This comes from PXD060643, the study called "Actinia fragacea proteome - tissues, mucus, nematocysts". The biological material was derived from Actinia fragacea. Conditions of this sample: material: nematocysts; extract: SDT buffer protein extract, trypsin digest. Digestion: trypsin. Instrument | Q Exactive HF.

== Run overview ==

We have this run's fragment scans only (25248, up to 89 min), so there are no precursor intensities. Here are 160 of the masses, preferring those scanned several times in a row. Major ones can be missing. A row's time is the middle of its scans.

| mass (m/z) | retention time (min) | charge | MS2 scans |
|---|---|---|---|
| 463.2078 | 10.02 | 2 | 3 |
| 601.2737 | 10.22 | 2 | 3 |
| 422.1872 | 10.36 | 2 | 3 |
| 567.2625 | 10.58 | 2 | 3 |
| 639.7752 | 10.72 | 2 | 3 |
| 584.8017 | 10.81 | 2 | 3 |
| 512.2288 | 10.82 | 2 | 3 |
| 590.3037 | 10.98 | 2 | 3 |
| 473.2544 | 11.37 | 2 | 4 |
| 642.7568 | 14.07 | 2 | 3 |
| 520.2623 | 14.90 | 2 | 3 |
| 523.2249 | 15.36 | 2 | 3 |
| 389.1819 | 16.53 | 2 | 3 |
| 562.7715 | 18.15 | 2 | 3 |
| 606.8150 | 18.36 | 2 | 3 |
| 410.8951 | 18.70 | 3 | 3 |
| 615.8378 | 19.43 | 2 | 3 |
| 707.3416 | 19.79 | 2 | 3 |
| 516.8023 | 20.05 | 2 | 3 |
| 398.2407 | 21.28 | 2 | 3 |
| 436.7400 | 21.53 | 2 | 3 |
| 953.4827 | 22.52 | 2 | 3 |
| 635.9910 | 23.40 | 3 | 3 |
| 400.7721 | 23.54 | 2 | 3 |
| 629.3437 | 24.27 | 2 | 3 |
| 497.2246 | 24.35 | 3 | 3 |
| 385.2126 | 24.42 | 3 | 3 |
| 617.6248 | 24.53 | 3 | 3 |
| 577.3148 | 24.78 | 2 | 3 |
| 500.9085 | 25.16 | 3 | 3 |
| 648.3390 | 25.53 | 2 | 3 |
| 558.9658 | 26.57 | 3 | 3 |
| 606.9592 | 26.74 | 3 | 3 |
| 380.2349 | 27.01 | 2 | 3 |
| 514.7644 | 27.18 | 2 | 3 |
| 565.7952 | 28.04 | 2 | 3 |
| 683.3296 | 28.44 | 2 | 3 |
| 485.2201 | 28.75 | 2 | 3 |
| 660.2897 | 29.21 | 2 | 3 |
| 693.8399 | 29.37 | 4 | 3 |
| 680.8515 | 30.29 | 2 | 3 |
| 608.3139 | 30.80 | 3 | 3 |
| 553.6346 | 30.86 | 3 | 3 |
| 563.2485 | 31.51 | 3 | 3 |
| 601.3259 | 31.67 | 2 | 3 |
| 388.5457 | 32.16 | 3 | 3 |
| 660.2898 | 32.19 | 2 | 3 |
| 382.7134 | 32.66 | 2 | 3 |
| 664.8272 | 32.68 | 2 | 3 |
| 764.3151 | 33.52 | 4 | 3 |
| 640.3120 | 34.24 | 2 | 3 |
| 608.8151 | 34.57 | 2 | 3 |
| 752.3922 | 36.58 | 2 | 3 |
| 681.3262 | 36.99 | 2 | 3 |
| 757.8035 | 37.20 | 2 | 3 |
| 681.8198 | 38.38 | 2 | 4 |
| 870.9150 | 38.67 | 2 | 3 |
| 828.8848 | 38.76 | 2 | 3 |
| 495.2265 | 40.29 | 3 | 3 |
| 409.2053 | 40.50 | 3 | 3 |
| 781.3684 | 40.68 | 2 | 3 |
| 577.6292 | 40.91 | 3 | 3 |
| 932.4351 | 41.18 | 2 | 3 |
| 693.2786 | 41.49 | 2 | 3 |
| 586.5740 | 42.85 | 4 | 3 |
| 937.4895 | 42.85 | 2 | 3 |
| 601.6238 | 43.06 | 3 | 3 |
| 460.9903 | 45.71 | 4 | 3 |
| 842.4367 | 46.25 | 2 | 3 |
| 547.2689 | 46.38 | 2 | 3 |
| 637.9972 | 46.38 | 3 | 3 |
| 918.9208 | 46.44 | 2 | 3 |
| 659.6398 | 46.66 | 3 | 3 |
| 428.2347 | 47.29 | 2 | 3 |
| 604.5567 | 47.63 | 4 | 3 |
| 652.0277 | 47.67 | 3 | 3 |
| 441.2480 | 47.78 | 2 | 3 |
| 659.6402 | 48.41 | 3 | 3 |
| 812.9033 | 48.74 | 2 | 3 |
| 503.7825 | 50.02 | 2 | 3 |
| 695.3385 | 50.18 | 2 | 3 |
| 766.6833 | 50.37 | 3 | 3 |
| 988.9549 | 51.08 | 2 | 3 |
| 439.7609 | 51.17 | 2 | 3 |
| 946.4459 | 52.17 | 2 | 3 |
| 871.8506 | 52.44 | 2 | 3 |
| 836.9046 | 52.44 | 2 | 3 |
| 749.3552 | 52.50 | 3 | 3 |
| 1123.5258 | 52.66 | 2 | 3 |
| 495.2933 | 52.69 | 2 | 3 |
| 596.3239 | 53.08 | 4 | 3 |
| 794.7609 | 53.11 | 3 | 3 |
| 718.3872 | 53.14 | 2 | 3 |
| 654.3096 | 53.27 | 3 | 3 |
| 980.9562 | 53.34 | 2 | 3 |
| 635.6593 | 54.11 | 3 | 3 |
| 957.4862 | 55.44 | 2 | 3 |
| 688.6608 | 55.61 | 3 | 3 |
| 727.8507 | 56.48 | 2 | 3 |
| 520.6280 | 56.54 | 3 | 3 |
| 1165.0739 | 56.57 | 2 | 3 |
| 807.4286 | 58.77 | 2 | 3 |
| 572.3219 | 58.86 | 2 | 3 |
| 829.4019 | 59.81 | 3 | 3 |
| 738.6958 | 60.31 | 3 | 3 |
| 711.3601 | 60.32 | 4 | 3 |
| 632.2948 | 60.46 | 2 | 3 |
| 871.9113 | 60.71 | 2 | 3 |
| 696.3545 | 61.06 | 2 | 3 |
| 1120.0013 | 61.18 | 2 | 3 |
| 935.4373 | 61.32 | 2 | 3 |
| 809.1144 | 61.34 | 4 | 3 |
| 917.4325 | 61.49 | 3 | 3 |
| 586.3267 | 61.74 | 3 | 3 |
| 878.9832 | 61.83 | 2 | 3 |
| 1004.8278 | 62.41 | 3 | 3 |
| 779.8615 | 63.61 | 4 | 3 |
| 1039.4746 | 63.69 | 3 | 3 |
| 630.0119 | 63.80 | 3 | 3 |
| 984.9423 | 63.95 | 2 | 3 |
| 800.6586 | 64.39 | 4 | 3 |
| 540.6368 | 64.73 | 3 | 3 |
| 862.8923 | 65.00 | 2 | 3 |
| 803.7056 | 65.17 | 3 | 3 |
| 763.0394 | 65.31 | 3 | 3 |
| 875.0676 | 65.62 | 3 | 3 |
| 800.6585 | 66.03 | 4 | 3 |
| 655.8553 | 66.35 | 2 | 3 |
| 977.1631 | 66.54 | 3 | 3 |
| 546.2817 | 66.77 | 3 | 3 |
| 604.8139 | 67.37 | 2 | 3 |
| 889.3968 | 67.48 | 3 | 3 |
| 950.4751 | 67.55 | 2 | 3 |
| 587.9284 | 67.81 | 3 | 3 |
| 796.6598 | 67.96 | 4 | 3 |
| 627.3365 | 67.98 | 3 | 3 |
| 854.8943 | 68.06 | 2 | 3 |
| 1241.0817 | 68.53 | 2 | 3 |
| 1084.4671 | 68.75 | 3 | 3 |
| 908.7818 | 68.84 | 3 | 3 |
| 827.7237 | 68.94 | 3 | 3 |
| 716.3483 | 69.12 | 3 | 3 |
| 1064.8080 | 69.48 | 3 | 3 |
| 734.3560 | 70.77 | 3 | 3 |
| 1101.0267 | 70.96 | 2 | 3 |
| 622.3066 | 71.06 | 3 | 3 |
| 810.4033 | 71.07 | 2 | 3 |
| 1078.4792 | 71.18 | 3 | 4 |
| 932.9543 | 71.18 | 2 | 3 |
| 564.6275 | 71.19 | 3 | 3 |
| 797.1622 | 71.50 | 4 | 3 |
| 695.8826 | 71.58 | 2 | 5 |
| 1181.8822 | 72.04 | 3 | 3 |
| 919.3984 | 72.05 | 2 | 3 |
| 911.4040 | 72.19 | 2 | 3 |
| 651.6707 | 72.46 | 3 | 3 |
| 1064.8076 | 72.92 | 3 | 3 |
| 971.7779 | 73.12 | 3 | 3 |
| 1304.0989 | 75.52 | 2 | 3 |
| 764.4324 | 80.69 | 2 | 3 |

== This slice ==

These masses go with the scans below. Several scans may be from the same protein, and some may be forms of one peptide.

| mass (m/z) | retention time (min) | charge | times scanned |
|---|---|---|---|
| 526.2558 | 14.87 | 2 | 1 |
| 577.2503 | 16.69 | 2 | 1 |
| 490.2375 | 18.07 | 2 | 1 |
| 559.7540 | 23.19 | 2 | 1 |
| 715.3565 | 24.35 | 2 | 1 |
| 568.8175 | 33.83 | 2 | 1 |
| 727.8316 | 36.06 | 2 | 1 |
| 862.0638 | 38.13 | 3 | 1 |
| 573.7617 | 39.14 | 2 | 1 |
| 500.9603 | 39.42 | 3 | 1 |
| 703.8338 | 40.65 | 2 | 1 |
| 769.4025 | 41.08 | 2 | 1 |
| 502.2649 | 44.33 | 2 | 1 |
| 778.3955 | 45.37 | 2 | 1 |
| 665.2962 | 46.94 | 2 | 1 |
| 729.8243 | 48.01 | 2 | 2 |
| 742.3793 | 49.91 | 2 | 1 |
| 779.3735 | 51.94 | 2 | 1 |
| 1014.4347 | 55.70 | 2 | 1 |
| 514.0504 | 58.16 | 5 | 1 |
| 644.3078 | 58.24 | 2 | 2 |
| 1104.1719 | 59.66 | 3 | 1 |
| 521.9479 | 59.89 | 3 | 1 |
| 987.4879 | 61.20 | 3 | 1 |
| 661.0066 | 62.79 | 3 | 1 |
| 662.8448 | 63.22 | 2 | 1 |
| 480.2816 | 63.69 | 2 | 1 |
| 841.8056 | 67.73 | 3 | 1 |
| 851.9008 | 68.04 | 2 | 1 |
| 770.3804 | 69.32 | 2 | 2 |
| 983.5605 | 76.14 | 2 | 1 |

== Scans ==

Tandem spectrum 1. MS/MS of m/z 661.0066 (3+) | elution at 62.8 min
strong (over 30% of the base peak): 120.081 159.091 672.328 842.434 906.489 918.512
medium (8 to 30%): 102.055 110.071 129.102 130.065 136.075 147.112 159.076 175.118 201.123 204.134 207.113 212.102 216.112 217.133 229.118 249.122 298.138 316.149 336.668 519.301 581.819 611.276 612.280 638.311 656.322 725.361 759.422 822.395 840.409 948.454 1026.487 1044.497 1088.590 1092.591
Peak labels:
| m/z | ion |
|---|---|
| 147.112 | y1 +K |
| 672.328 | y6 |
| 336.668 | y6++ |
| 842.434 | y8 +GL |
| 656.322 | b6 |
| 840.409 | b8 +PS |
| 1026.487 | b9 +W |
| 129.102 | y1-H2O |
| 638.311 | b6-H2O |
| 822.395 | b8-H2O |
| 102.055 | immonium E |
| 159.091 | immonium W |
Likeliest peptide: LPDTQTPSWLGLPNNAEK [good]

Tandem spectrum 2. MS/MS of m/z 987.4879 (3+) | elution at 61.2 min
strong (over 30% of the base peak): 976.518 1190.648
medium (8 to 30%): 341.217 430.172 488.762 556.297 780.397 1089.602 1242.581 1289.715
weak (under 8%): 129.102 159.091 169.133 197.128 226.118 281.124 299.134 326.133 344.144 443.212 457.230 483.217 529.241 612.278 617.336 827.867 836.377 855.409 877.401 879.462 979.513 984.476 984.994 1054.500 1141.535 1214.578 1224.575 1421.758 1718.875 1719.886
Peak labels:
| m/z | ion |
|---|---|
| 617.336 | y5 |
| 780.397 | y6 +Y |
| 879.462 | y7 +V |
| 976.518 | y8 +P |
| 488.762 | y8++ |
| 1089.602 | y9 +L |
| 1190.648 | y10 +T |
| 1289.715 | y11 +V |
| 1718.875 | y15 |
| 457.230 | b3 +WNR |
| 556.297 | b4 +V |
| 855.409 | b7 +PSD |
| 1054.500 | b9 +QA |
| 1141.535 | b10 +S |
| 1242.581 | b11 +T |
| 836.377 | b15++ |
| 1224.575 | b11-H2O |
| 827.867 | b15-NH3++ |
| 877.401 | b16-NH3++ |
| 169.133 | internal-VP-CO |
| 197.128 | internal-VP |
| 281.124 | internal-PSN-H2O |
| 299.134 | internal-PSN |
| 430.172 | internal-PSNM |
| 529.241 | internal-PSNMV |
| 159.091 | immonium W |
| 1719.886 | y15 13C |
Likeliest peptide: WNRVPSDQASTPSNMVTLPVYLNQSR [good]

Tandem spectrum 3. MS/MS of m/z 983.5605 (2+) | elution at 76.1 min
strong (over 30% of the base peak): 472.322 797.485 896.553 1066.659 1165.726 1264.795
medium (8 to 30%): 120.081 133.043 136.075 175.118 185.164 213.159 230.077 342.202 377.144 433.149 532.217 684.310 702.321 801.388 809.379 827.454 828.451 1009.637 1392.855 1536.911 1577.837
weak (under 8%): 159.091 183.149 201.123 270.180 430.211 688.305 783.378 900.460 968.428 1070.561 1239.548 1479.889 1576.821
Peak labels:
| m/z | ion |
|---|---|
| 175.118 | y1 +R |
| 472.322 | y4 +AIL |
| 797.485 | y7 +PLD |
| 896.553 | y8 +V |
| 1009.637 | y9 +L |
| 1066.659 | y10 +G |
| 1165.726 | y11 +V |
| 1264.795 | y12 +V |
| 1392.855 | y13 +Q |
| 1479.889 | y14 +S |
| 1536.911 | y15 +G |
| 270.180 | b3 +LGV |
| 430.211 | b4 +C(+57.02) |
| 702.321 | b7 +GSQ |
| 801.388 | b8 +V |
| 900.460 | b9 +V |
| 1070.561 | b11 +GL |
| 684.310 | b7-H2O |
| 783.378 | b8-H2O |
| 185.164 | internal-LV-CO |
| 213.159 | internal-LV |
| 433.149 | internal-C(+57.02)GSQ |
| 133.043 | immonium C(cam) |
Likeliest peptide: LGVC(+57.02)GSQVVGLVPLDAILR [firm]

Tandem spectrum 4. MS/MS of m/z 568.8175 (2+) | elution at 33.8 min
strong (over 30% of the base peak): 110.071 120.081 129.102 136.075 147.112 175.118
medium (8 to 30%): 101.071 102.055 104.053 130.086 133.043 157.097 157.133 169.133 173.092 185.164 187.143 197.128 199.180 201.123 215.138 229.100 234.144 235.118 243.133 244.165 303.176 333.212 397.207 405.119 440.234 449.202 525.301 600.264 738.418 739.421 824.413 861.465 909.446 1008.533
Peak labels:
| m/z | ion |
|---|---|
| 147.112 | y1 +K |
| 234.144 | y2 +S |
| 333.212 | y3 +V |
| 861.465 | y8 |
| 1008.533 | y9 +F |
| 129.102 | y1-H2O |
| 130.086 | y1-NH3 |
| 120.081 | immonium F |
Likeliest peptide: KFSVNLDVSK [firm]

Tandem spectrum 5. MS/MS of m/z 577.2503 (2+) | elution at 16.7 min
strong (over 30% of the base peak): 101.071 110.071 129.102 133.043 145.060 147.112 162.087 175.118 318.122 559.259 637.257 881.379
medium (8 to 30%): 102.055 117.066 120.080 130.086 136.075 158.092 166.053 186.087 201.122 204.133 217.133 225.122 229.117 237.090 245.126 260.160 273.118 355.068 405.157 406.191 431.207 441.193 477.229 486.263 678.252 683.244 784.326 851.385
Peak labels:
| m/z | ion |
|---|---|
| 147.112 | y1 +K |
| 204.133 | y2 +G |
| 406.191 | y4 +SD |
| 477.229 | y5 +A |
| 637.257 | y6 +C(+57.02) |
| 784.326 | y7 +F |
| 881.379 | y8 +P |
| 441.193 | y8++ |
| 145.060 | b2 +SG |
| 273.118 | b3 +Q |
| 129.102 | y1-H2O |
| 130.086 | y1-NH3 |
| 117.066 | a2 |
| 245.126 | a3 |
| 405.157 | internal-PFC(+57.02) |
| 678.252 | internal-PFC(+57.02)ASD |
| 101.071 | immonium Q |
| 120.080 | immonium F |
| 133.043 | immonium C(cam) |
Likeliest peptide: SGQPFC(+57.02)ASDGK [firm]

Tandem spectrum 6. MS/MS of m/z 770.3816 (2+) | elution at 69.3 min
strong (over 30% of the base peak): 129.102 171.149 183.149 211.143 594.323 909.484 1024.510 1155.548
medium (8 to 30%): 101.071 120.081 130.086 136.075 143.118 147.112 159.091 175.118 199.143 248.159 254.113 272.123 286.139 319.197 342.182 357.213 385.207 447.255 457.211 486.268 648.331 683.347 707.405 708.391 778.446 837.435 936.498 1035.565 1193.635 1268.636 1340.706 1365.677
Peak labels:
| m/z | ion |
|---|---|
| 147.112 | y1 +K |
| 248.159 | y2 +T |
| 319.197 | y3 +A |
| 447.255 | y4 +Q |
| 594.323 | y5 +F |
| 707.405 | y6 +L |
| 778.446 | y7 +A |
| 909.484 | y8 +M |
| 1024.510 | y9 +D |
| 1155.548 | y10 +M |
| 1268.636 | y11 +I |
| 1365.677 | y12 +P |
| 683.347 | y12++ |
| 272.123 | b3 +SSP |
| 385.207 | b4 +I |
| 129.102 | y1-H2O |
| 130.086 | y1-NH3 |
| 254.113 | b3-H2O |
| 357.213 | a4 |
| 183.149 | internal-PI-CO |
| 211.143 | internal-PI |
| 342.182 | internal-PIM |
| 457.211 | internal-PIMD |
| 101.071 | immonium Q |
| 120.081 | immonium F |
Likeliest peptide: SSPIMDMALFQATK [firm]

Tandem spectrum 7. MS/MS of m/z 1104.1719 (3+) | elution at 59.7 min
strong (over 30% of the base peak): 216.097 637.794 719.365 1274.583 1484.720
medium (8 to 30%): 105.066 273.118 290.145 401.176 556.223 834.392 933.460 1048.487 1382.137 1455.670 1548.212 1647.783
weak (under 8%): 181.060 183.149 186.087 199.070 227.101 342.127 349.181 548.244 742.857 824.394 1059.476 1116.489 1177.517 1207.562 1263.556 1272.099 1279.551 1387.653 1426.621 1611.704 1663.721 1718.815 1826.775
Peak labels:
| m/z | ion |
|---|---|
| 349.181 | y3 +SSR |
| 719.365 | y7 |
| 834.392 | y8 +D |
| 933.460 | y9 +V |
| 1048.487 | y10 +D |
| 1274.583 | y12 +PE |
| 637.794 | y12++ |
| 1387.653 | y13 +L |
| 1484.720 | y14 +P |
| 742.857 | y14++ |
| 1647.783 | y15 +Y |
| 824.394 | y15++ |
| 1718.815 | y16 +A |
| 1207.562 | y22++ |
| 1272.099 | y23++ +E |
| 1382.137 | y25++ +GY |
| 1455.670 | y26++ +F |
| 1548.212 | y28++ +GQ |
| 216.097 | b2 +SQ |
| 273.118 | b3 +G |
| 401.176 | b4 +Q |
| 548.244 | b5 +F |
| 1663.721 | b15 |
| 1826.775 | b16 +Y |
| 199.070 | b2-NH3 |
| 186.087 | internal-QG |
| 227.101 | internal-PE |
| 342.127 | internal-PED |
| 556.223 | internal-PEDVD |
Likeliest peptide: SQGQFGYETSELHQAYPLPEDVDPSSVSSR [firm]

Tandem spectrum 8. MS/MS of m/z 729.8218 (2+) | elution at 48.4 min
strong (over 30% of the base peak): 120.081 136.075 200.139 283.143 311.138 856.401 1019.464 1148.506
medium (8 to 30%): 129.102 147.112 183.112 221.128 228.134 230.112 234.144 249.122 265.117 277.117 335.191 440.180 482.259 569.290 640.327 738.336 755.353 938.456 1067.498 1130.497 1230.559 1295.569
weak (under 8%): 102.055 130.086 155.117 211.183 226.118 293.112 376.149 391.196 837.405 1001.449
Peak labels:
| m/z | ion |
|---|---|
| 147.112 | y1 +K |
| 234.144 | y2 +S |
| 335.191 | y3 +T |
| 482.259 | y4 +F |
| 569.290 | y5 +S |
| 640.327 | y6 +A |
| 755.353 | y7 +D |
| 856.401 | y8 +T |
| 1019.464 | y9 +Y |
| 1148.506 | y10 +E |
| 1295.569 | y11 +F |
| 311.138 | b2 +YF |
| 440.180 | b3 +E |
| 129.102 | y1-H2O |
| 130.086 | y1-NH3 |
| 1001.449 | y9-H2O |
| 1130.497 | y10-H2O |
| 283.143 | a2 |
| 221.128 | internal-FT-CO |
| 249.122 | internal-FT |
| 265.117 | internal-YT |
| 277.117 | internal-FE |
| 293.112 | internal-EY |
| 102.055 | immonium E |
| 120.081 | immonium F |
| 136.075 | immonium Y |
Likeliest peptide: YFEYTDASFTSK [firm]

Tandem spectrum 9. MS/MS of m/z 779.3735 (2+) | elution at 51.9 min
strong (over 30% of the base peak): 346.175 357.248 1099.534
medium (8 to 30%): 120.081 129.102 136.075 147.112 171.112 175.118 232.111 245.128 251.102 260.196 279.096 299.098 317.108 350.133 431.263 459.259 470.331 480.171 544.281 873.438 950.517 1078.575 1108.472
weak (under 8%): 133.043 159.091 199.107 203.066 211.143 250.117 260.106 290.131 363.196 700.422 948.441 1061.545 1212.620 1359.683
Peak labels:
| m/z | ion |
|---|---|
| 147.112 | y1 +K |
| 260.196 | y2 +L |
| 357.248 | y3 +P |
| 470.331 | y4 +I |
| 700.422 | y6 +TE |
| 950.517 | y8 +SY |
| 1078.575 | y9 +Q |
| 203.066 | b2 +DS |
| 317.108 | b3 +N |
| 480.171 | b4 +Y |
| 129.102 | y1-H2O |
| 1061.545 | y9-NH3 |
| 299.098 | b3-H2O |
| 136.075 | immonium Y |
Likeliest peptide: DSNYQSYTEIPLK [firm]

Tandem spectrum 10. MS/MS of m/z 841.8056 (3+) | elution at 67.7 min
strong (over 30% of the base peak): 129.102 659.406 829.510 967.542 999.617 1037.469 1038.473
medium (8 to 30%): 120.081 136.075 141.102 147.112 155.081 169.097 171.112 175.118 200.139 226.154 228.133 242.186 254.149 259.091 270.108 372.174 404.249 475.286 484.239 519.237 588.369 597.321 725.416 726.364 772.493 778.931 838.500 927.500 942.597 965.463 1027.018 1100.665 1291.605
Peak labels:
| m/z | ion |
|---|---|
| 147.112 | y1 +K |
| 404.249 | y4 +SAV |
| 475.286 | y5 +A |
| 588.369 | y6 +L |
| 659.406 | y7 +A |
| 772.493 | y8 +L |
| 829.510 | y9 +G |
| 942.597 | y10 +I |
| 999.617 | y11 +G |
| 1100.665 | y12 +T |
| 778.931 | y17++ |
| 242.186 | b2 +LK |
| 725.416 | b7 |
| 838.500 | b8 +I |
| 967.542 | b9 +E |
| 129.102 | y1-H2O |
| 155.081 | internal-PG |
| 171.112 | internal-GI |
| 226.154 | internal-KP |
| 228.133 | internal-GIG |
| 270.108 | internal-PGD |
| 484.239 | internal-PGDTL |
| 597.321 | internal-PGDTLI |
Likeliest peptide: LKPGDTLIEPTSGNTGIGLALASAVK [firm]

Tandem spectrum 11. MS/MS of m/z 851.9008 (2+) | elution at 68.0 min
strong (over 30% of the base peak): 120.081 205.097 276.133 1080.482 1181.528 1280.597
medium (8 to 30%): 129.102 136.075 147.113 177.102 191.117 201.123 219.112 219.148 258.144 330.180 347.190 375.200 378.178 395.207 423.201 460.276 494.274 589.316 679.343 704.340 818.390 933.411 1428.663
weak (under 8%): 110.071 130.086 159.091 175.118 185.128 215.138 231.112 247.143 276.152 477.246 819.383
Peak labels:
| m/z | ion |
|---|---|
| 147.113 | y1 +K |
| 276.152 | y2 +E |
| 347.190 | y3 +A |
| 460.276 | y4 +I |
| 589.316 | y5 +E |
| 704.340 | y6 +D |
| 818.390 | y7 +N |
| 933.411 | y8 +D |
| 1080.482 | y9 +F |
| 1181.528 | y10 +T |
| 1280.597 | y11 +V |
| 205.097 | b2 +GF |
| 276.133 | b3 +A |
| 423.201 | b4 +F |
| 129.102 | y1-H2O |
| 130.086 | y1-NH3 |
| 258.144 | y2-H2O |
| 177.102 | a2 |
| 395.207 | a4 |
| 185.128 | internal-IA |
| 191.117 | internal-FA-CO |
| 201.123 | internal-VT |
| 219.112 | internal-FA |
| 219.148 | internal-FV-CO |
| 247.143 | internal-FV |
| 120.081 | immonium F |
Likeliest peptide: GFAFVTFDNDEIAEK [firm]

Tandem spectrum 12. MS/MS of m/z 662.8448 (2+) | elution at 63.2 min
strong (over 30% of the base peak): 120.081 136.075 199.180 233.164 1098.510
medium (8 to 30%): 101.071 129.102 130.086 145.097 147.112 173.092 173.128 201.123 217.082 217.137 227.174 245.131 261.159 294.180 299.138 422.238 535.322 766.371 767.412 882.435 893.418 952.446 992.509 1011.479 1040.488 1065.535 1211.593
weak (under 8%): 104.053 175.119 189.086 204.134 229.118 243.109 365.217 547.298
Peak labels:
| m/z | ion |
|---|---|
| 147.112 | y1 +K |
| 294.180 | y2 +F |
| 365.217 | y3 +A |
| 422.238 | y4 +G |
| 535.322 | y5 +L |
| 767.412 | y7 +TM |
| 882.435 | y8 +D |
| 1011.479 | y9 +E |
| 1098.510 | y10 +S |
| 1211.593 | y11 +L |
| 227.174 | b2 +LL |
| 129.102 | y1-H2O |
| 130.086 | y1-NH3 |
| 199.180 | a2 |
| 173.128 | internal-LS-CO |
| 189.086 | internal-SE-CO |
| 201.123 | internal-LS |
| 217.082 | internal-SE |
| 217.137 | internal-ML-CO |
| 245.131 | internal-ML |
| 104.053 | immonium M |
| 120.081 | immonium F |
Likeliest peptide: LLSEDTMLGAFK [firm]

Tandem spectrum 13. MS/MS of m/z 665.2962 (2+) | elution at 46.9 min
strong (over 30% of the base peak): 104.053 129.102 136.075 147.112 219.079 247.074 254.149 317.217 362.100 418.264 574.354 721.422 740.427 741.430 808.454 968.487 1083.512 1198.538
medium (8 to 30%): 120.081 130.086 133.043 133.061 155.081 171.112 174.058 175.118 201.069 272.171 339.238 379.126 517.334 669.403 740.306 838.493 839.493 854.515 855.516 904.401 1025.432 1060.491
Peak labels:
| m/z | ion |
|---|---|
| 147.112 | y1 +K |
| 317.217 | y3 +GL |
| 418.264 | y4 +T |
| 517.334 | y5 +V |
| 574.354 | y6 +G |
| 721.422 | y7 +F |
| 808.454 | y8 +S |
| 968.487 | y9 +C(+57.02) |
| 1083.512 | y10 +D |
| 1198.538 | y11 +D |
| 247.074 | b2 +MD |
| 362.100 | b3 +D |
| 129.102 | y1-H2O |
| 130.086 | y1-NH3 |
| 219.079 | a2 |
| 171.112 | internal-GL |
| 104.053 | immonium M |
| 120.081 | immonium F |
| 133.043 | immonium C(cam) |
Likeliest peptide: MDDC(+57.02)SFGVTGLK [firm]

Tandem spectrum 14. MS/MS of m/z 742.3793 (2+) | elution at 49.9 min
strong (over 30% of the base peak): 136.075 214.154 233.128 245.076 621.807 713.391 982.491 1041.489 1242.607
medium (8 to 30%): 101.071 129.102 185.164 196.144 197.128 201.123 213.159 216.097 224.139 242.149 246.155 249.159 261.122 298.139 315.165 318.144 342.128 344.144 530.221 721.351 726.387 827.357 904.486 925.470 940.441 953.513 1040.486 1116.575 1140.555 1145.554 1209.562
Peak labels:
| m/z | ion |
|---|---|
| 246.155 | y2 +AR |
| 713.391 | y6 |
| 925.470 | y8 +PD |
| 982.491 | y9 +G |
| 1145.554 | y10 +Y |
| 1242.607 | y11 +P |
| 621.807 | y11++ |
| 242.149 | b2 +QL |
| 224.139 | b2-H2O |
| 101.071 | a1 |
| 214.154 | a2 |
| 233.128 | internal-PY-CO |
| 261.122 | internal-PY |
| 318.144 | internal-PYG |
| 530.221 | internal-PYGPD |
| 136.075 | immonium Y |
Likeliest peptide: QLPYGPDPLQEAR [firm]

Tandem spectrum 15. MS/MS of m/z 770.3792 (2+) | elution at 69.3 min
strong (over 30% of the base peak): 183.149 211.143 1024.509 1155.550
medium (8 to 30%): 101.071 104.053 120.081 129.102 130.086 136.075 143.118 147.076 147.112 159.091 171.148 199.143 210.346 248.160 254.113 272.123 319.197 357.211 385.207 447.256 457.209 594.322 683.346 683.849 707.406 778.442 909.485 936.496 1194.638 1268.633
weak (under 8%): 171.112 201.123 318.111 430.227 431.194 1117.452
The same precursor as scan 6 and at about the same time. The peaks in common include that scan's y5, y6, y7, y8, y9, y10, y11 and y12++.
Peak labels:
| m/z | ion |
|---|---|
| 147.112 | y1 +K |
| 248.160 | y2 +T |
| 319.197 | y3 +A |
| 447.256 | y4 +Q |
| 594.322 | y5 +F |
| 707.406 | y6 +L |
| 778.442 | y7 +A |
| 909.485 | y8 +M |
| 1024.509 | y9 +D |
| 1155.550 | y10 +M |
| 1268.633 | y11 +I |
| 683.346 | y12++ +P |
| 272.123 | b3 +SSP |
| 385.207 | b4 +I |
| 129.102 | y1-H2O |
| 130.086 | y1-NH3 |
| 430.227 | y4-NH3 |
| 254.113 | b3-H2O |
| 147.076 | a2 |
| 357.211 | a4 |
| 183.149 | internal-PI-CO |
| 211.143 | internal-PI |
| 318.111 | internal-DMA |
| 431.194 | internal-DMAL |
| 457.209 | internal-PIMD |
| 101.071 | immonium Q |
| 104.053 | immonium M |
| 120.081 | immonium F |
| 683.849 | y12++ 13C |
Likeliest peptide: SSPIMDMALFQATK [firm]

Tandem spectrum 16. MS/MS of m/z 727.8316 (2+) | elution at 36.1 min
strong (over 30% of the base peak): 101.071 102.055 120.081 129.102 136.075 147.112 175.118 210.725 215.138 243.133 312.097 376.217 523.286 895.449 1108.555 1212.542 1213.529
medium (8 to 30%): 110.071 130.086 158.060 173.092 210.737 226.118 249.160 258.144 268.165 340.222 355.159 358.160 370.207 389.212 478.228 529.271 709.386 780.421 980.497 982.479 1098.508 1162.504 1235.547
Peak labels:
| m/z | ion |
|---|---|
| 147.112 | y1 +K |
| 376.217 | y3 +TQ |
| 523.286 | y4 +F |
| 709.386 | y6 +SV |
| 780.421 | y7 +A |
| 895.449 | y8 +D |
| 982.479 | y9 +S |
| 1212.542 | y11 +DD |
| 243.133 | b2 +LE |
| 358.160 | b3 +D |
| 129.102 | y1-H2O |
| 130.086 | y1-NH3 |
| 258.144 | y2-NH3 |
| 215.138 | a2 |
| 101.071 | immonium Q |
| 102.055 | immonium E |
| 120.081 | immonium F |
Likeliest peptide: LEDDSDASVFTQK [good]

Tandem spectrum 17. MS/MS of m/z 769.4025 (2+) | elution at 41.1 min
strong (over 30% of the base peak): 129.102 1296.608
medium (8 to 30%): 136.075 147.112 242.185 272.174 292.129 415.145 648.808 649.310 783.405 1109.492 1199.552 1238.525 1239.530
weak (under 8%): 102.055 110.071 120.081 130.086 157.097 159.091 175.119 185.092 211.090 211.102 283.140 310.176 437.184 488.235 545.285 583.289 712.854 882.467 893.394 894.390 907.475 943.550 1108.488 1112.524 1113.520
Peak labels:
| m/z | ion |
|---|---|
| 147.112 | y1 +K |
| 310.176 | y2 +Y |
| 583.289 | y4 +C(+57.02)I |
| 783.405 | y6 +SI |
| 882.467 | y7 +V |
| 1112.524 | y9 +DD |
| 1199.552 | y10 +S |
| 1296.608 | y11 +P |
| 648.808 | y11++ |
| 712.854 | y12++ +K |
| 242.185 | b2 +LK |
| 129.102 | y1-H2O |
| 130.086 | y1-NH3 |
| 415.145 | internal-PSDD |
| 437.184 | internal-C(+57.02)IY |
| 136.075 | immonium Y |
| 649.310 | y11++ 13C |
| 1113.520 | y9 13C |
Likeliest peptide: LKPSDDVSIC(+57.02)IYK [firm]

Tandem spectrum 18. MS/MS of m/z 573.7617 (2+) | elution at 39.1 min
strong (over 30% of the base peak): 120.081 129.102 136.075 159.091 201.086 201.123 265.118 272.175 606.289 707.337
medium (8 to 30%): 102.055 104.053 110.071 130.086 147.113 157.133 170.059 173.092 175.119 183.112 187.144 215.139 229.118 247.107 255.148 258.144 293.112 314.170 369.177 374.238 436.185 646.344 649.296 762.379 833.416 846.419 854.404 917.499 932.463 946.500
Peak labels:
| m/z | ion |
|---|---|
| 147.113 | y1 +K |
| 436.185 | y3 +C(+57.02)E |
| 606.289 | y5 +GL |
| 707.337 | y6 +T |
| 854.404 | y7 +F |
| 293.112 | b2 +EY |
| 129.102 | y1-H2O |
| 130.086 | y1-NH3 |
| 258.144 | y2-H2O |
| 102.055 | a1 |
| 265.118 | a2 |
| 120.081 | immonium F |
| 136.075 | immonium Y |
Likeliest peptide: EYFTGLC(+57.02)EK [firm]

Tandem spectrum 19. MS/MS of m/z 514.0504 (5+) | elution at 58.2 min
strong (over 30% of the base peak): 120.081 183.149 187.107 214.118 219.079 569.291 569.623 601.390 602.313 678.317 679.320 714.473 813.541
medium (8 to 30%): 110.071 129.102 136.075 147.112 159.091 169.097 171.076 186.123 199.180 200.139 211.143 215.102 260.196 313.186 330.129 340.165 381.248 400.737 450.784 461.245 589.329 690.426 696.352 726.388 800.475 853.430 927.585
Peak labels:
| m/z | ion |
|---|---|
| 589.329 | y5 |
| 726.388 | y6 +H |
| 696.352 | y12++ |
| 853.430 | y15++ +SNL |
| 569.291 | y15+++ |
| 602.313 | y16+++ +V |
| 215.102 | b2 +DV |
| 330.129 | b3 +D |
| 187.107 | a2 |
| 110.071 | immonium H |
| 569.623 | y15+++ 13C |
Likeliest peptide: DVDMDSVVSNLDKDGHLHIEATR [good]
Looks chimeric with: VNVLIVELK (2+), giving y1 147.112, b2 214.118, y2 260.196, b3 313.186, y5 601.390, y6 714.473, y7 813.541, y8 927.585

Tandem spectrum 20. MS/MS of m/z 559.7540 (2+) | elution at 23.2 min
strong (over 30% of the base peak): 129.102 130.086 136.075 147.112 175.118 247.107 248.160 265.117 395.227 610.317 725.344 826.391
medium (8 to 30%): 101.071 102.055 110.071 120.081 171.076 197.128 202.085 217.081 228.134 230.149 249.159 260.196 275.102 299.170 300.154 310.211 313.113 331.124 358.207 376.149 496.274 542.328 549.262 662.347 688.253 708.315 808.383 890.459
Peak labels:
| m/z | ion |
|---|---|
| 147.112 | y1 +K |
| 248.160 | y2 +T |
| 395.227 | y3 +F |
| 496.274 | y4 +T |
| 610.317 | y5 +N |
| 725.344 | y6 +D |
| 826.391 | y7 +T |
| 129.102 | y1-H2O |
| 130.086 | y1-NH3 |
| 230.149 | y2-H2O |
| 708.315 | y6-NH3 |
| 808.383 | y7-H2O |
| 275.102 | b2-H2O |
| 376.149 | b3-H2O |
| 102.055 | a1 |
| 265.117 | a2 |
| 217.081 | internal-TD |
| 313.113 | internal-TDN-H2O |
| 331.124 | internal-TDN |
| 120.081 | immonium F |
| 136.075 | immonium Y |
Likeliest peptide: EYTDNTFTK [firm]

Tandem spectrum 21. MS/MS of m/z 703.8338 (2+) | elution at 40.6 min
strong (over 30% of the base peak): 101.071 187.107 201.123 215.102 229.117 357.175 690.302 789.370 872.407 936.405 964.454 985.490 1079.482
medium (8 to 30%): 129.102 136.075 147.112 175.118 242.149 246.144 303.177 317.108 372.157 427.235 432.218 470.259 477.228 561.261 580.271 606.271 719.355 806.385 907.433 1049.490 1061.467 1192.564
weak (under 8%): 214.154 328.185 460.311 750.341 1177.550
Peak labels:
| m/z | ion |
|---|---|
| 147.112 | y1 +K |
| 477.228 | y4 +NSE |
| 606.271 | y5 +E |
| 719.355 | y6 +L |
| 806.385 | y7 +S |
| 907.433 | y8 +T |
| 964.454 | y9 +G |
| 1079.482 | y10 +D |
| 1192.564 | y11 +L |
| 215.102 | b2 +DV |
| 328.185 | b3 +L |
| 129.102 | y1-H2O |
| 1061.467 | y10-H2O |
| 187.107 | a2 |
| 201.123 | internal-SL |
| 229.117 | internal-LD |
| 357.175 | internal-LEN |
Likeliest peptide: DVLDGTSLENSEK [firm]

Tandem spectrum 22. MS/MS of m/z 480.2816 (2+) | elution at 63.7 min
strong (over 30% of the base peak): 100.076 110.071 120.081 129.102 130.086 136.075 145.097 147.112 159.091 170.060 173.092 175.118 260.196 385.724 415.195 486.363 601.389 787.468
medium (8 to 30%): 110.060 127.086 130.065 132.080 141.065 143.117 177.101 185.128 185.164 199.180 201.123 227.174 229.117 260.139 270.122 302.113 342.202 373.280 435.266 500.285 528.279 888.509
Peak labels:
| m/z | ion |
|---|---|
| 147.112 | y1 +K |
| 260.196 | y2 +L |
| 373.280 | y3 +L |
| 486.363 | y4 +L |
| 601.389 | y5 +D |
| 787.468 | y6 +W |
| 888.509 | y7 +T |
| 173.092 | b2 +AT |
| 129.102 | y1-H2O |
| 130.086 | y1-NH3 |
| 385.724 | y6-NH3++ |
| 145.097 | a2 |
| 199.180 | internal-LL-CO |
| 201.123 | internal-DL-CO |
| 227.174 | internal-LL |
| 229.117 | internal-DL |
| 302.113 | internal-WD |
| 342.202 | internal-DLL |
| 415.195 | internal-WDL |
| 528.279 | internal-WDLL |
| 159.091 | immonium W |
Likeliest peptide: ATWDLLLK [firm]

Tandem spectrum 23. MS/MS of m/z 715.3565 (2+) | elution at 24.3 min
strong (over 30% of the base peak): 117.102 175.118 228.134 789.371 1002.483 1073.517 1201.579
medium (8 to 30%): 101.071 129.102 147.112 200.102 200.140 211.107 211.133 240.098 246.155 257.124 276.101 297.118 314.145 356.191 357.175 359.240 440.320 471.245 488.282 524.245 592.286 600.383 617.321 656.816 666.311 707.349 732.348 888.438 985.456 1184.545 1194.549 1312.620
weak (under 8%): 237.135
Peak labels:
| m/z | ion |
|---|---|
| 175.118 | y1 +R |
| 246.155 | y2 +A |
| 359.240 | y3 +I |
| 488.282 | y4 +E |
| 617.321 | y5 +E |
| 732.348 | y6 +D |
| 789.371 | y7 +G |
| 888.438 | y8 +V |
| 1002.483 | y9 +N |
| 1073.517 | y10 +A |
| 1201.579 | y11 +Q |
| 228.134 | b2 +VQ |
| 356.191 | b3 +Q |
| 985.456 | y9-NH3 |
| 1184.545 | y11-NH3 |
| 592.286 | y11-H2O++ |
| 211.107 | b2-NH3 |
| 524.245 | b5-NH3 |
| 200.140 | a2 |
| 200.102 | internal-QA |
| 257.124 | internal-QQ |
| 314.145 | internal-QAN |
| 101.071 | immonium Q |
Likeliest peptide: VQQANVGDEEIAR selected as M+1 [firm]

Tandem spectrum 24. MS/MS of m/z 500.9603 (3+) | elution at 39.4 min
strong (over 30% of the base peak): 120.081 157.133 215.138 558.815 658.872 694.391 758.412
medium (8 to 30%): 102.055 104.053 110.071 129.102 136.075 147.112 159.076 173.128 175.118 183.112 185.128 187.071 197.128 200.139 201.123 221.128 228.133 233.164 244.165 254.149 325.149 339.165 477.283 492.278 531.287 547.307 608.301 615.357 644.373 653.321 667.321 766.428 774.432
Peak labels:
| m/z | ion |
|---|---|
| 175.118 | y1 +R |
| 477.283 | y9++ |
| 558.815 | y10++ +Y |
| 615.357 | y11++ +I |
| 658.872 | y12++ +S |
| 694.391 | y13++ +A |
| 185.128 | b2 +IA |
| 766.428 | y7-NH3 |
| 254.149 | b3-H2O |
| 157.133 | a2 |
| 244.165 | a3 |
| 159.076 | internal-AS |
| 173.128 | internal-SI-CO |
| 183.112 | internal-SI-H2O |
| 201.123 | internal-SI |
| 228.133 | internal-GIG |
| 136.075 | immonium Y |
Likeliest peptide: IASIYGIGVRPQAR [good]

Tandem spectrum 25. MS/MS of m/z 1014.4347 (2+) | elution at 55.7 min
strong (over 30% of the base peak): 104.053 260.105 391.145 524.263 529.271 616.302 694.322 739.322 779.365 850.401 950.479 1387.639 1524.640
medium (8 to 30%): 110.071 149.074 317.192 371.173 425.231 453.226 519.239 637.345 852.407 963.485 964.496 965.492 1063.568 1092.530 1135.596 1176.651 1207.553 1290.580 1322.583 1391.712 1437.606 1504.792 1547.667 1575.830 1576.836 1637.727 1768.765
Peak labels:
| m/z | ion |
|---|---|
| 317.192 | y3 +AAR |
| 529.271 | y5 +PD |
| 616.302 | y6 +S |
| 779.365 | y7 +Y |
| 850.401 | y8 +A |
| 963.485 | y9 +L |
| 1092.530 | y10 +E |
| 1207.553 | y11 +D |
| 1322.583 | y12 +D |
| 1437.606 | y13 +D |
| 1524.640 | y14 +S |
| 1637.727 | y15 +L |
| 1768.765 | y16 +M |
| 260.105 | b2 +MQ |
| 391.145 | b3 +M |
| 104.053 | immonium M |
| 964.496 | y9 13C |
Likeliest peptide: MQMLSDDDELAYSPDAAR [firm]

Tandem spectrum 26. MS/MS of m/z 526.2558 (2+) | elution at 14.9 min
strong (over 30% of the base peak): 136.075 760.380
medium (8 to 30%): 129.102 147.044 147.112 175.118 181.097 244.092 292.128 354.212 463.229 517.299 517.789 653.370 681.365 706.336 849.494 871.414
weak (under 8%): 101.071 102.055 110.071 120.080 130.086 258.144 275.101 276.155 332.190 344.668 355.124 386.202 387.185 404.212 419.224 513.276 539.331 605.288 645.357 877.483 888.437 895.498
Peak labels:
| m/z | ion |
|---|---|
| 147.112 | y1 +K |
| 276.155 | y2 +E |
| 404.212 | y3 +Q |
| 517.299 | y4 +L |
| 645.357 | y5 +Q |
| 760.380 | y6 +D |
| 888.437 | y7 +Q |
| 292.128 | b2 +YQ |
| 129.102 | y1-H2O |
| 130.086 | y1-NH3 |
| 258.144 | y2-H2O |
| 386.202 | y3-H2O |
| 387.185 | y3-NH3 |
| 871.414 | y7-NH3 |
| 275.101 | b2-NH3 |
| 244.092 | internal-QD |
| 101.071 | immonium Q |
| 102.055 | immonium E |
| 136.075 | immonium Y |
Likeliest peptide: YQDQLQEK [firm]

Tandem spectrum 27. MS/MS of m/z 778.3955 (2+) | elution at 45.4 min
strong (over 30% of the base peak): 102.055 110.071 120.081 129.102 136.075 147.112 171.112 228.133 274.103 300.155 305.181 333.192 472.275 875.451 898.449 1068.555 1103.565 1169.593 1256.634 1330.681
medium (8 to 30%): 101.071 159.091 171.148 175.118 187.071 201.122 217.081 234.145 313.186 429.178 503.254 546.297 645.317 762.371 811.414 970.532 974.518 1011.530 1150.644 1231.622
Peak labels:
| m/z | ion |
|---|---|
| 147.112 | y1 +K |
| 234.145 | y2 +S |
| 305.181 | y3 +A |
| 811.414 | y7 |
| 898.449 | y8 +S |
| 1011.530 | y9 +I |
| 1068.555 | y10 +G |
| 1169.593 | y11 +T |
| 1256.634 | y12 +S |
| 171.112 | b2 +LG |
| 300.155 | b3 +E |
| 129.102 | y1-H2O |
| 274.103 | internal-GES |
| 102.055 | immonium E |
| 136.075 | immonium Y |
Likeliest peptide: LGESTGISYTEIASK [firm]

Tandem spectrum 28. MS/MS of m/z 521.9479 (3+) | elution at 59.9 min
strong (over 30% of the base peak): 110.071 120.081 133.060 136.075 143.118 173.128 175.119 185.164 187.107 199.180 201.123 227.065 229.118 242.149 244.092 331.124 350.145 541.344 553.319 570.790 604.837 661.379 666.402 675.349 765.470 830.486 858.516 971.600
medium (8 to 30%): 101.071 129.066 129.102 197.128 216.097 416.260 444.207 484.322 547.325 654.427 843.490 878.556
Peak labels:
| m/z | ion |
|---|---|
| 175.119 | y1 +R |
| 484.322 | y4 +PVI |
| 541.344 | y5 +G |
| 654.427 | y6 +L |
| 858.516 | y8 +GF |
| 971.600 | y9 +L |
| 244.092 | b2 +DQ |
| 227.065 | b2-NH3 |
| 216.097 | a2 |
| 350.145 | internal-PDH |
| 101.071 | immonium Q |
| 110.071 | immonium H |
| 120.081 | immonium F |
Likeliest peptide: DQPDHLGFLGPVIR [firm]
Looks chimeric with: AGIIDTNLVLHQLR (3+), giving b2 129.066, b3 242.149, y3 416.260, y4 553.319, y5 666.402, y6 765.470, y7 878.556

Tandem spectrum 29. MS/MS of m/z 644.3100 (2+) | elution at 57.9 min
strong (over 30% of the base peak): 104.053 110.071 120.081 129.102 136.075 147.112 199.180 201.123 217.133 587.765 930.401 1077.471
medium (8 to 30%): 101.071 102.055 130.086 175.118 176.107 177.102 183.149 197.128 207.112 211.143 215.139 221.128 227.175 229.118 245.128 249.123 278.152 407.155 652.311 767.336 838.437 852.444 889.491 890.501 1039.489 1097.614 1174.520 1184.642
Peak labels:
| m/z | ion |
|---|---|
| 147.112 | y1 +K |
| 278.152 | y2 +M |
| 652.311 | y5 +C(+57.02)TL |
| 767.336 | y6 +D |
| 930.401 | y7 +Y |
| 1077.471 | y8 +F |
| 1174.520 | y9 +P |
| 587.765 | y9++ |
| 211.143 | b2 +IP |
| 129.102 | y1-H2O |
| 130.086 | y1-NH3 |
| 183.149 | a2 |
| 197.128 | internal-TL-H2O |
| 215.139 | internal-TL |
| 217.133 | internal-PF-CO |
| 245.128 | internal-PF |
| 104.053 | immonium M |
| 120.081 | immonium F |
| 136.075 | immonium Y |
Likeliest peptide: IPFYDC(+57.02)TLMK [firm]

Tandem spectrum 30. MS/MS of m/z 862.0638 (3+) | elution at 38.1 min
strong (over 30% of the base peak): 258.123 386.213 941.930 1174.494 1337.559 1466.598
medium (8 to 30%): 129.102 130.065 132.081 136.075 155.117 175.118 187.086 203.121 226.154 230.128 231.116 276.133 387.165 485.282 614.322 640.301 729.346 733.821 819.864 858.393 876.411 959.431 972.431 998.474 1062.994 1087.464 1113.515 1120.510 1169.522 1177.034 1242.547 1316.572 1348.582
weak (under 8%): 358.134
Peak labels:
| m/z | ion |
|---|---|
| 175.118 | y1 +R |
| 640.301 | y6 |
| 1113.515 | y10 |
| 1242.547 | y11 +E |
| 733.821 | y13++ +SH |
| 819.864 | y15++ +TA |
| 876.411 | y16++ +I |
| 941.930 | y17++ +M |
| 998.474 | y18++ +L |
| 1062.994 | y19++ +E |
| 1177.034 | y21++ +NN |
| 231.116 | b2 +VM |
| 972.431 | b17++ |
| 203.121 | a2 |
| 358.134 | internal-NNE |
| 136.075 | immonium Y |
Likeliest peptide: VMNNELMITASHESEKEGSYASR selected as M+1 [good]; VMNN(+0.98)ELMITASHESEKEGSYASR [speculative]

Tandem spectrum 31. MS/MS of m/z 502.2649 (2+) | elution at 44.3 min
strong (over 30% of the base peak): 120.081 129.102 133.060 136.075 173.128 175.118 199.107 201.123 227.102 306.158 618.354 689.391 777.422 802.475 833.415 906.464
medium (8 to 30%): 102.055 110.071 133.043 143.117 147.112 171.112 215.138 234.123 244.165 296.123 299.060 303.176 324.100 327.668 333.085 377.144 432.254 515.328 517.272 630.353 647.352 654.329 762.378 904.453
Peak labels:
| m/z | ion |
|---|---|
| 175.118 | y1 +R |
| 306.158 | y2 +M |
| 647.352 | y5 +LID |
| 762.378 | y6 +D |
| 833.415 | y7 +A |
| 904.453 | y8 +A |
| 171.112 | b2 +VA |
| 143.117 | a2 |
Likeliest peptide: VAADLIDMR [firm]
Looks chimeric with: NFDFNDVHVDGAR (3+), giving y3 303.176, b3 377.144, y5 517.272, y6 654.329

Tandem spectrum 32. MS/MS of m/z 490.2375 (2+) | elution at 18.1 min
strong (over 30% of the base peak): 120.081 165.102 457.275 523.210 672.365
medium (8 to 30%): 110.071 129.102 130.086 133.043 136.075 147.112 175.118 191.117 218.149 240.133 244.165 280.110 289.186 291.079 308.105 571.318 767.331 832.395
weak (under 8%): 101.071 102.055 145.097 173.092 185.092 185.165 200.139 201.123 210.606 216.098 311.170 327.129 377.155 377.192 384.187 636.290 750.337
Peak labels:
| m/z | ion |
|---|---|
| 147.112 | y1 +K |
| 218.149 | y2 +A |
| 289.186 | y3 +A |
| 457.275 | y5 +PA |
| 571.318 | y6 +N |
| 672.365 | y7 +T |
| 832.395 | y8 +C(+57.02) |
| 308.105 | b2 +FC(+57.02) |
| 129.102 | y1-H2O |
| 130.086 | y1-NH3 |
| 200.139 | y2-H2O |
| 201.123 | y2-NH3 |
| 280.110 | a2 |
| 216.098 | internal-TN |
| 240.133 | internal-PAA |
| 311.170 | internal-PAAA |
| 384.187 | internal-TNPA |
| 120.081 | immonium F |
| 133.043 | immonium C(cam) |
Likeliest peptide: FC(+57.02)TNPAAAK [firm]

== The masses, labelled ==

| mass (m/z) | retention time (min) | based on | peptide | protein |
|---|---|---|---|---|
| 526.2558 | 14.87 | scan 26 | YQDQLQEK | Plexin-A4-like (A0A6P8IDP2) |
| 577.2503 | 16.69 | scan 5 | SGQPFC(+57.02)ASDGK | Collagen alpha-6(VI) chain-like (A0A6P8J0L1) |
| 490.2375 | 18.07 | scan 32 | FC(+57.02)TNPAAAK | Hephaestin-like protein isoform X1 (A0A6P8J5W3) |
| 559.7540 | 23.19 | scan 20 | EYTDNTFTK | Hephaestin-like protein isoform X1 (A0A6P8J5W3) |
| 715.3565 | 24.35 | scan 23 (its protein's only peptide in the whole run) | VQQANVGDEEIAR selected as M+1 | Vacuolar protein sorting-associated protein 16 homolog (A0A6P8HV82) (rests on one peptide) |
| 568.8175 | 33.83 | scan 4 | KFSVNLDVSK | Protein lethal(2)essential for life-like (A0A6P8I5Z7) |
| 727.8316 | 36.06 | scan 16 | LEDDSDASVFTQK | Hephaestin-like protein isoform X1 (A0A6P8J5W3) |
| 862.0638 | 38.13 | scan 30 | VMNNELMITASHESEKEGSYASR selected as M+1 | Protein lethal(2)essential for life-like (A0A6P8I5Z7) |
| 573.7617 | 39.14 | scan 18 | EYFTGLC(+57.02)EK | Heterogeneous nuclear ribonucleoprotein A1-like 2 isoform X1 (A0A6P8IQS4) |
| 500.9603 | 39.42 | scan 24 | IASIYGIGVRPQAR | Collagen alpha-6(VI) chain-like (A0A6P8J0L1) |
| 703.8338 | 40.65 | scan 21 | DVLDGTSLENSEK | Hephaestin-like protein isoform X1 (A0A6P8J5W3) |
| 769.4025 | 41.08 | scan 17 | LKPSDDVSIC(+57.02)IYK | Cystathionine beta-synthase (A0A6P8IUH2) |
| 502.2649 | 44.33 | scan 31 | VAADLIDMR | Formimidoyltransferase-cyclodeaminase (A0A6P8H8H9) |
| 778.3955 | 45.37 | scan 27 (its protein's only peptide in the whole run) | LGESTGISYTEIASK | Vacuolar protein sorting-associated protein 16 homolog (A0A6P8HV82) (rests on one peptide) |
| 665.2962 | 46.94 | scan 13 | MDDC(+57.02)SFGVTGLK | Dynein heavy chain, cytoplasmic (A0A6P8I8B9) |
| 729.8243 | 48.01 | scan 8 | YFEYTDASFTSK | Hephaestin-like protein isoform X1 (A0A6P8J5W3) |
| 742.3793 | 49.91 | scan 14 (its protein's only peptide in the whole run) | QLPYGPDPLQEAR | NADH dehydrogenase [ubiquinone] 1 beta subcomplex subunit 4 (A0A6P8HQC1) (rests on one peptide) |
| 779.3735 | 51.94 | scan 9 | DSNYQSYTEIPLK | Plexin-A4-like (A0A6P8IDP2) |
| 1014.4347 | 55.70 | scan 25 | MQMLSDDDELAYSPDAAR | Dynein heavy chain, cytoplasmic (A0A6P8I8B9) |
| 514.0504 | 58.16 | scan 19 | DVDMDSVVSNLDKDGHLHIEATR | Protein lethal(2)essential for life-like (A0A6P8I5Z7) |
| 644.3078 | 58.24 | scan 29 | IPFYDC(+57.02)TLMK | Plexin-A4-like (A0A6P8IDP2) |
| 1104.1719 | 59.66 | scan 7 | SQGQFGYETSELHQAYPLPEDVDPSSVSSR | Protein lethal(2)essential for life-like (A0A6P8I5Z7) |
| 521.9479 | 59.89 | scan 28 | DQPDHLGFLGPVIR | Hephaestin-like protein isoform X1 (A0A6P8J5W3) |
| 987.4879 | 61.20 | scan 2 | WNRVPSDQASTPSNMVTLPVYLNQSR | Dynein heavy chain, cytoplasmic (A0A6P8I8B9) |
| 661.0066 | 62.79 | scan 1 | LPDTQTPSWLGLPNNAEK | Dynein heavy chain, cytoplasmic (A0A6P8I8B9) |
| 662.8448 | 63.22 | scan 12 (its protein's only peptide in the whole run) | LLSEDTMLGAFK | Glycylpeptide N-tetradecanoyltransferase (A0A6P8I0A3) (rests on one peptide) |
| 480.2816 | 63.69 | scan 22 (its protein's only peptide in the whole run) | ATWDLLLK | ATP-binding cassette sub-family A member 3-like (A0A6P8I141) (rests on one peptide) |
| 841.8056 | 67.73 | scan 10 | LKPGDTLIEPTSGNTGIGLALASAVK | Cystathionine beta-synthase (A0A6P8IUH2) |
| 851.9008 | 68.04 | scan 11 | GFAFVTFDNDEIAEK | Heterogeneous nuclear ribonucleoprotein A1-like 2 isoform X1 (A0A6P8IQS4) |
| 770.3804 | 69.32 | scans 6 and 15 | SSPIMDMALFQATK | Glutamate carboxypeptidase 2-like (A0A6P8J6K6) |
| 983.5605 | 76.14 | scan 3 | LGVC(+57.02)GSQVVGLVPLDAILR | Formimidoyltransferase-cyclodeaminase (A0A6P8H8H9) |

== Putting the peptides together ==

- Scans 1, 2, 13 and 25: 4 peptides of Dynein heavy chain, cytoplasmic (LOC116299720, A0A6P8I8B9, Actinia tenebrosa). These scans cover residues 4307-4324, 4341-4358, 4567-4578 and 4606-4631 of its 4667 residues.
- Scans 3 and 31: 2 peptides of Formimidoyltransferase-cyclodeaminase (LOC116289059, A0A6P8H8H9, Actinia tenebrosa). These scans cover residues 68-76 and 262-280 of its 539 residues.
- Scans 4, 7, 19 and 30: 4 peptides of Protein lethal(2)essential for life-like (LOC116299494, A0A6P8I5Z7, Actinia tenebrosa). These scans cover residues 67-96, 128-137, 147-169 and 180-202 of its 220 residues.
- Scans 5 and 24: 2 peptides of Collagen alpha-6(VI) chain-like (LOC116306990, A0A6P8J0L1, Actinia tenebrosa). These scans cover residues 101-114 and 1805-1815 of its 2039 residues.
- Scans 8, 16, 20, 21, 28 and 32: 6 peptides of Hephaestin-like protein isoform X1 (LOC116308768, A0A6P8J5W3, Actinia tenebrosa). These scans cover residues 59-71, 87-95, 255-263, 443-454, 456-469 and 762-774 of its 1123 residues.
- Scans 9, 26 and 29: 3 peptides of Plexin-A4-like (LOC116299887, A0A6P8IDP2, Actinia tenebrosa). These scans cover residues 267-279, 632-641 and 1837-1844 of its 1866 residues.
- Scans 10 and 17: 2 peptides of Cystathionine beta-synthase (LOC116305218, A0A6P8IUH2, Actinia tenebrosa). These scans cover residues 115-140 and 453-465 of its 532 residues.
- Scans 11 and 18: 2 peptides of Heterogeneous nuclear ribonucleoprotein A1-like 2 isoform X1 (LOC116303248, A0A6P8IQS4, Actinia tenebrosa). These scans cover residues 115-123 and 146-160 of its 474 residues.
- Scans 23 and 27: 2 peptides of Vacuolar protein sorting-associated protein 16 homolog (LOC116293240, A0A6P8HV82, Actinia tenebrosa). These scans cover residues 482-494 and 500-514 of its 826 residues.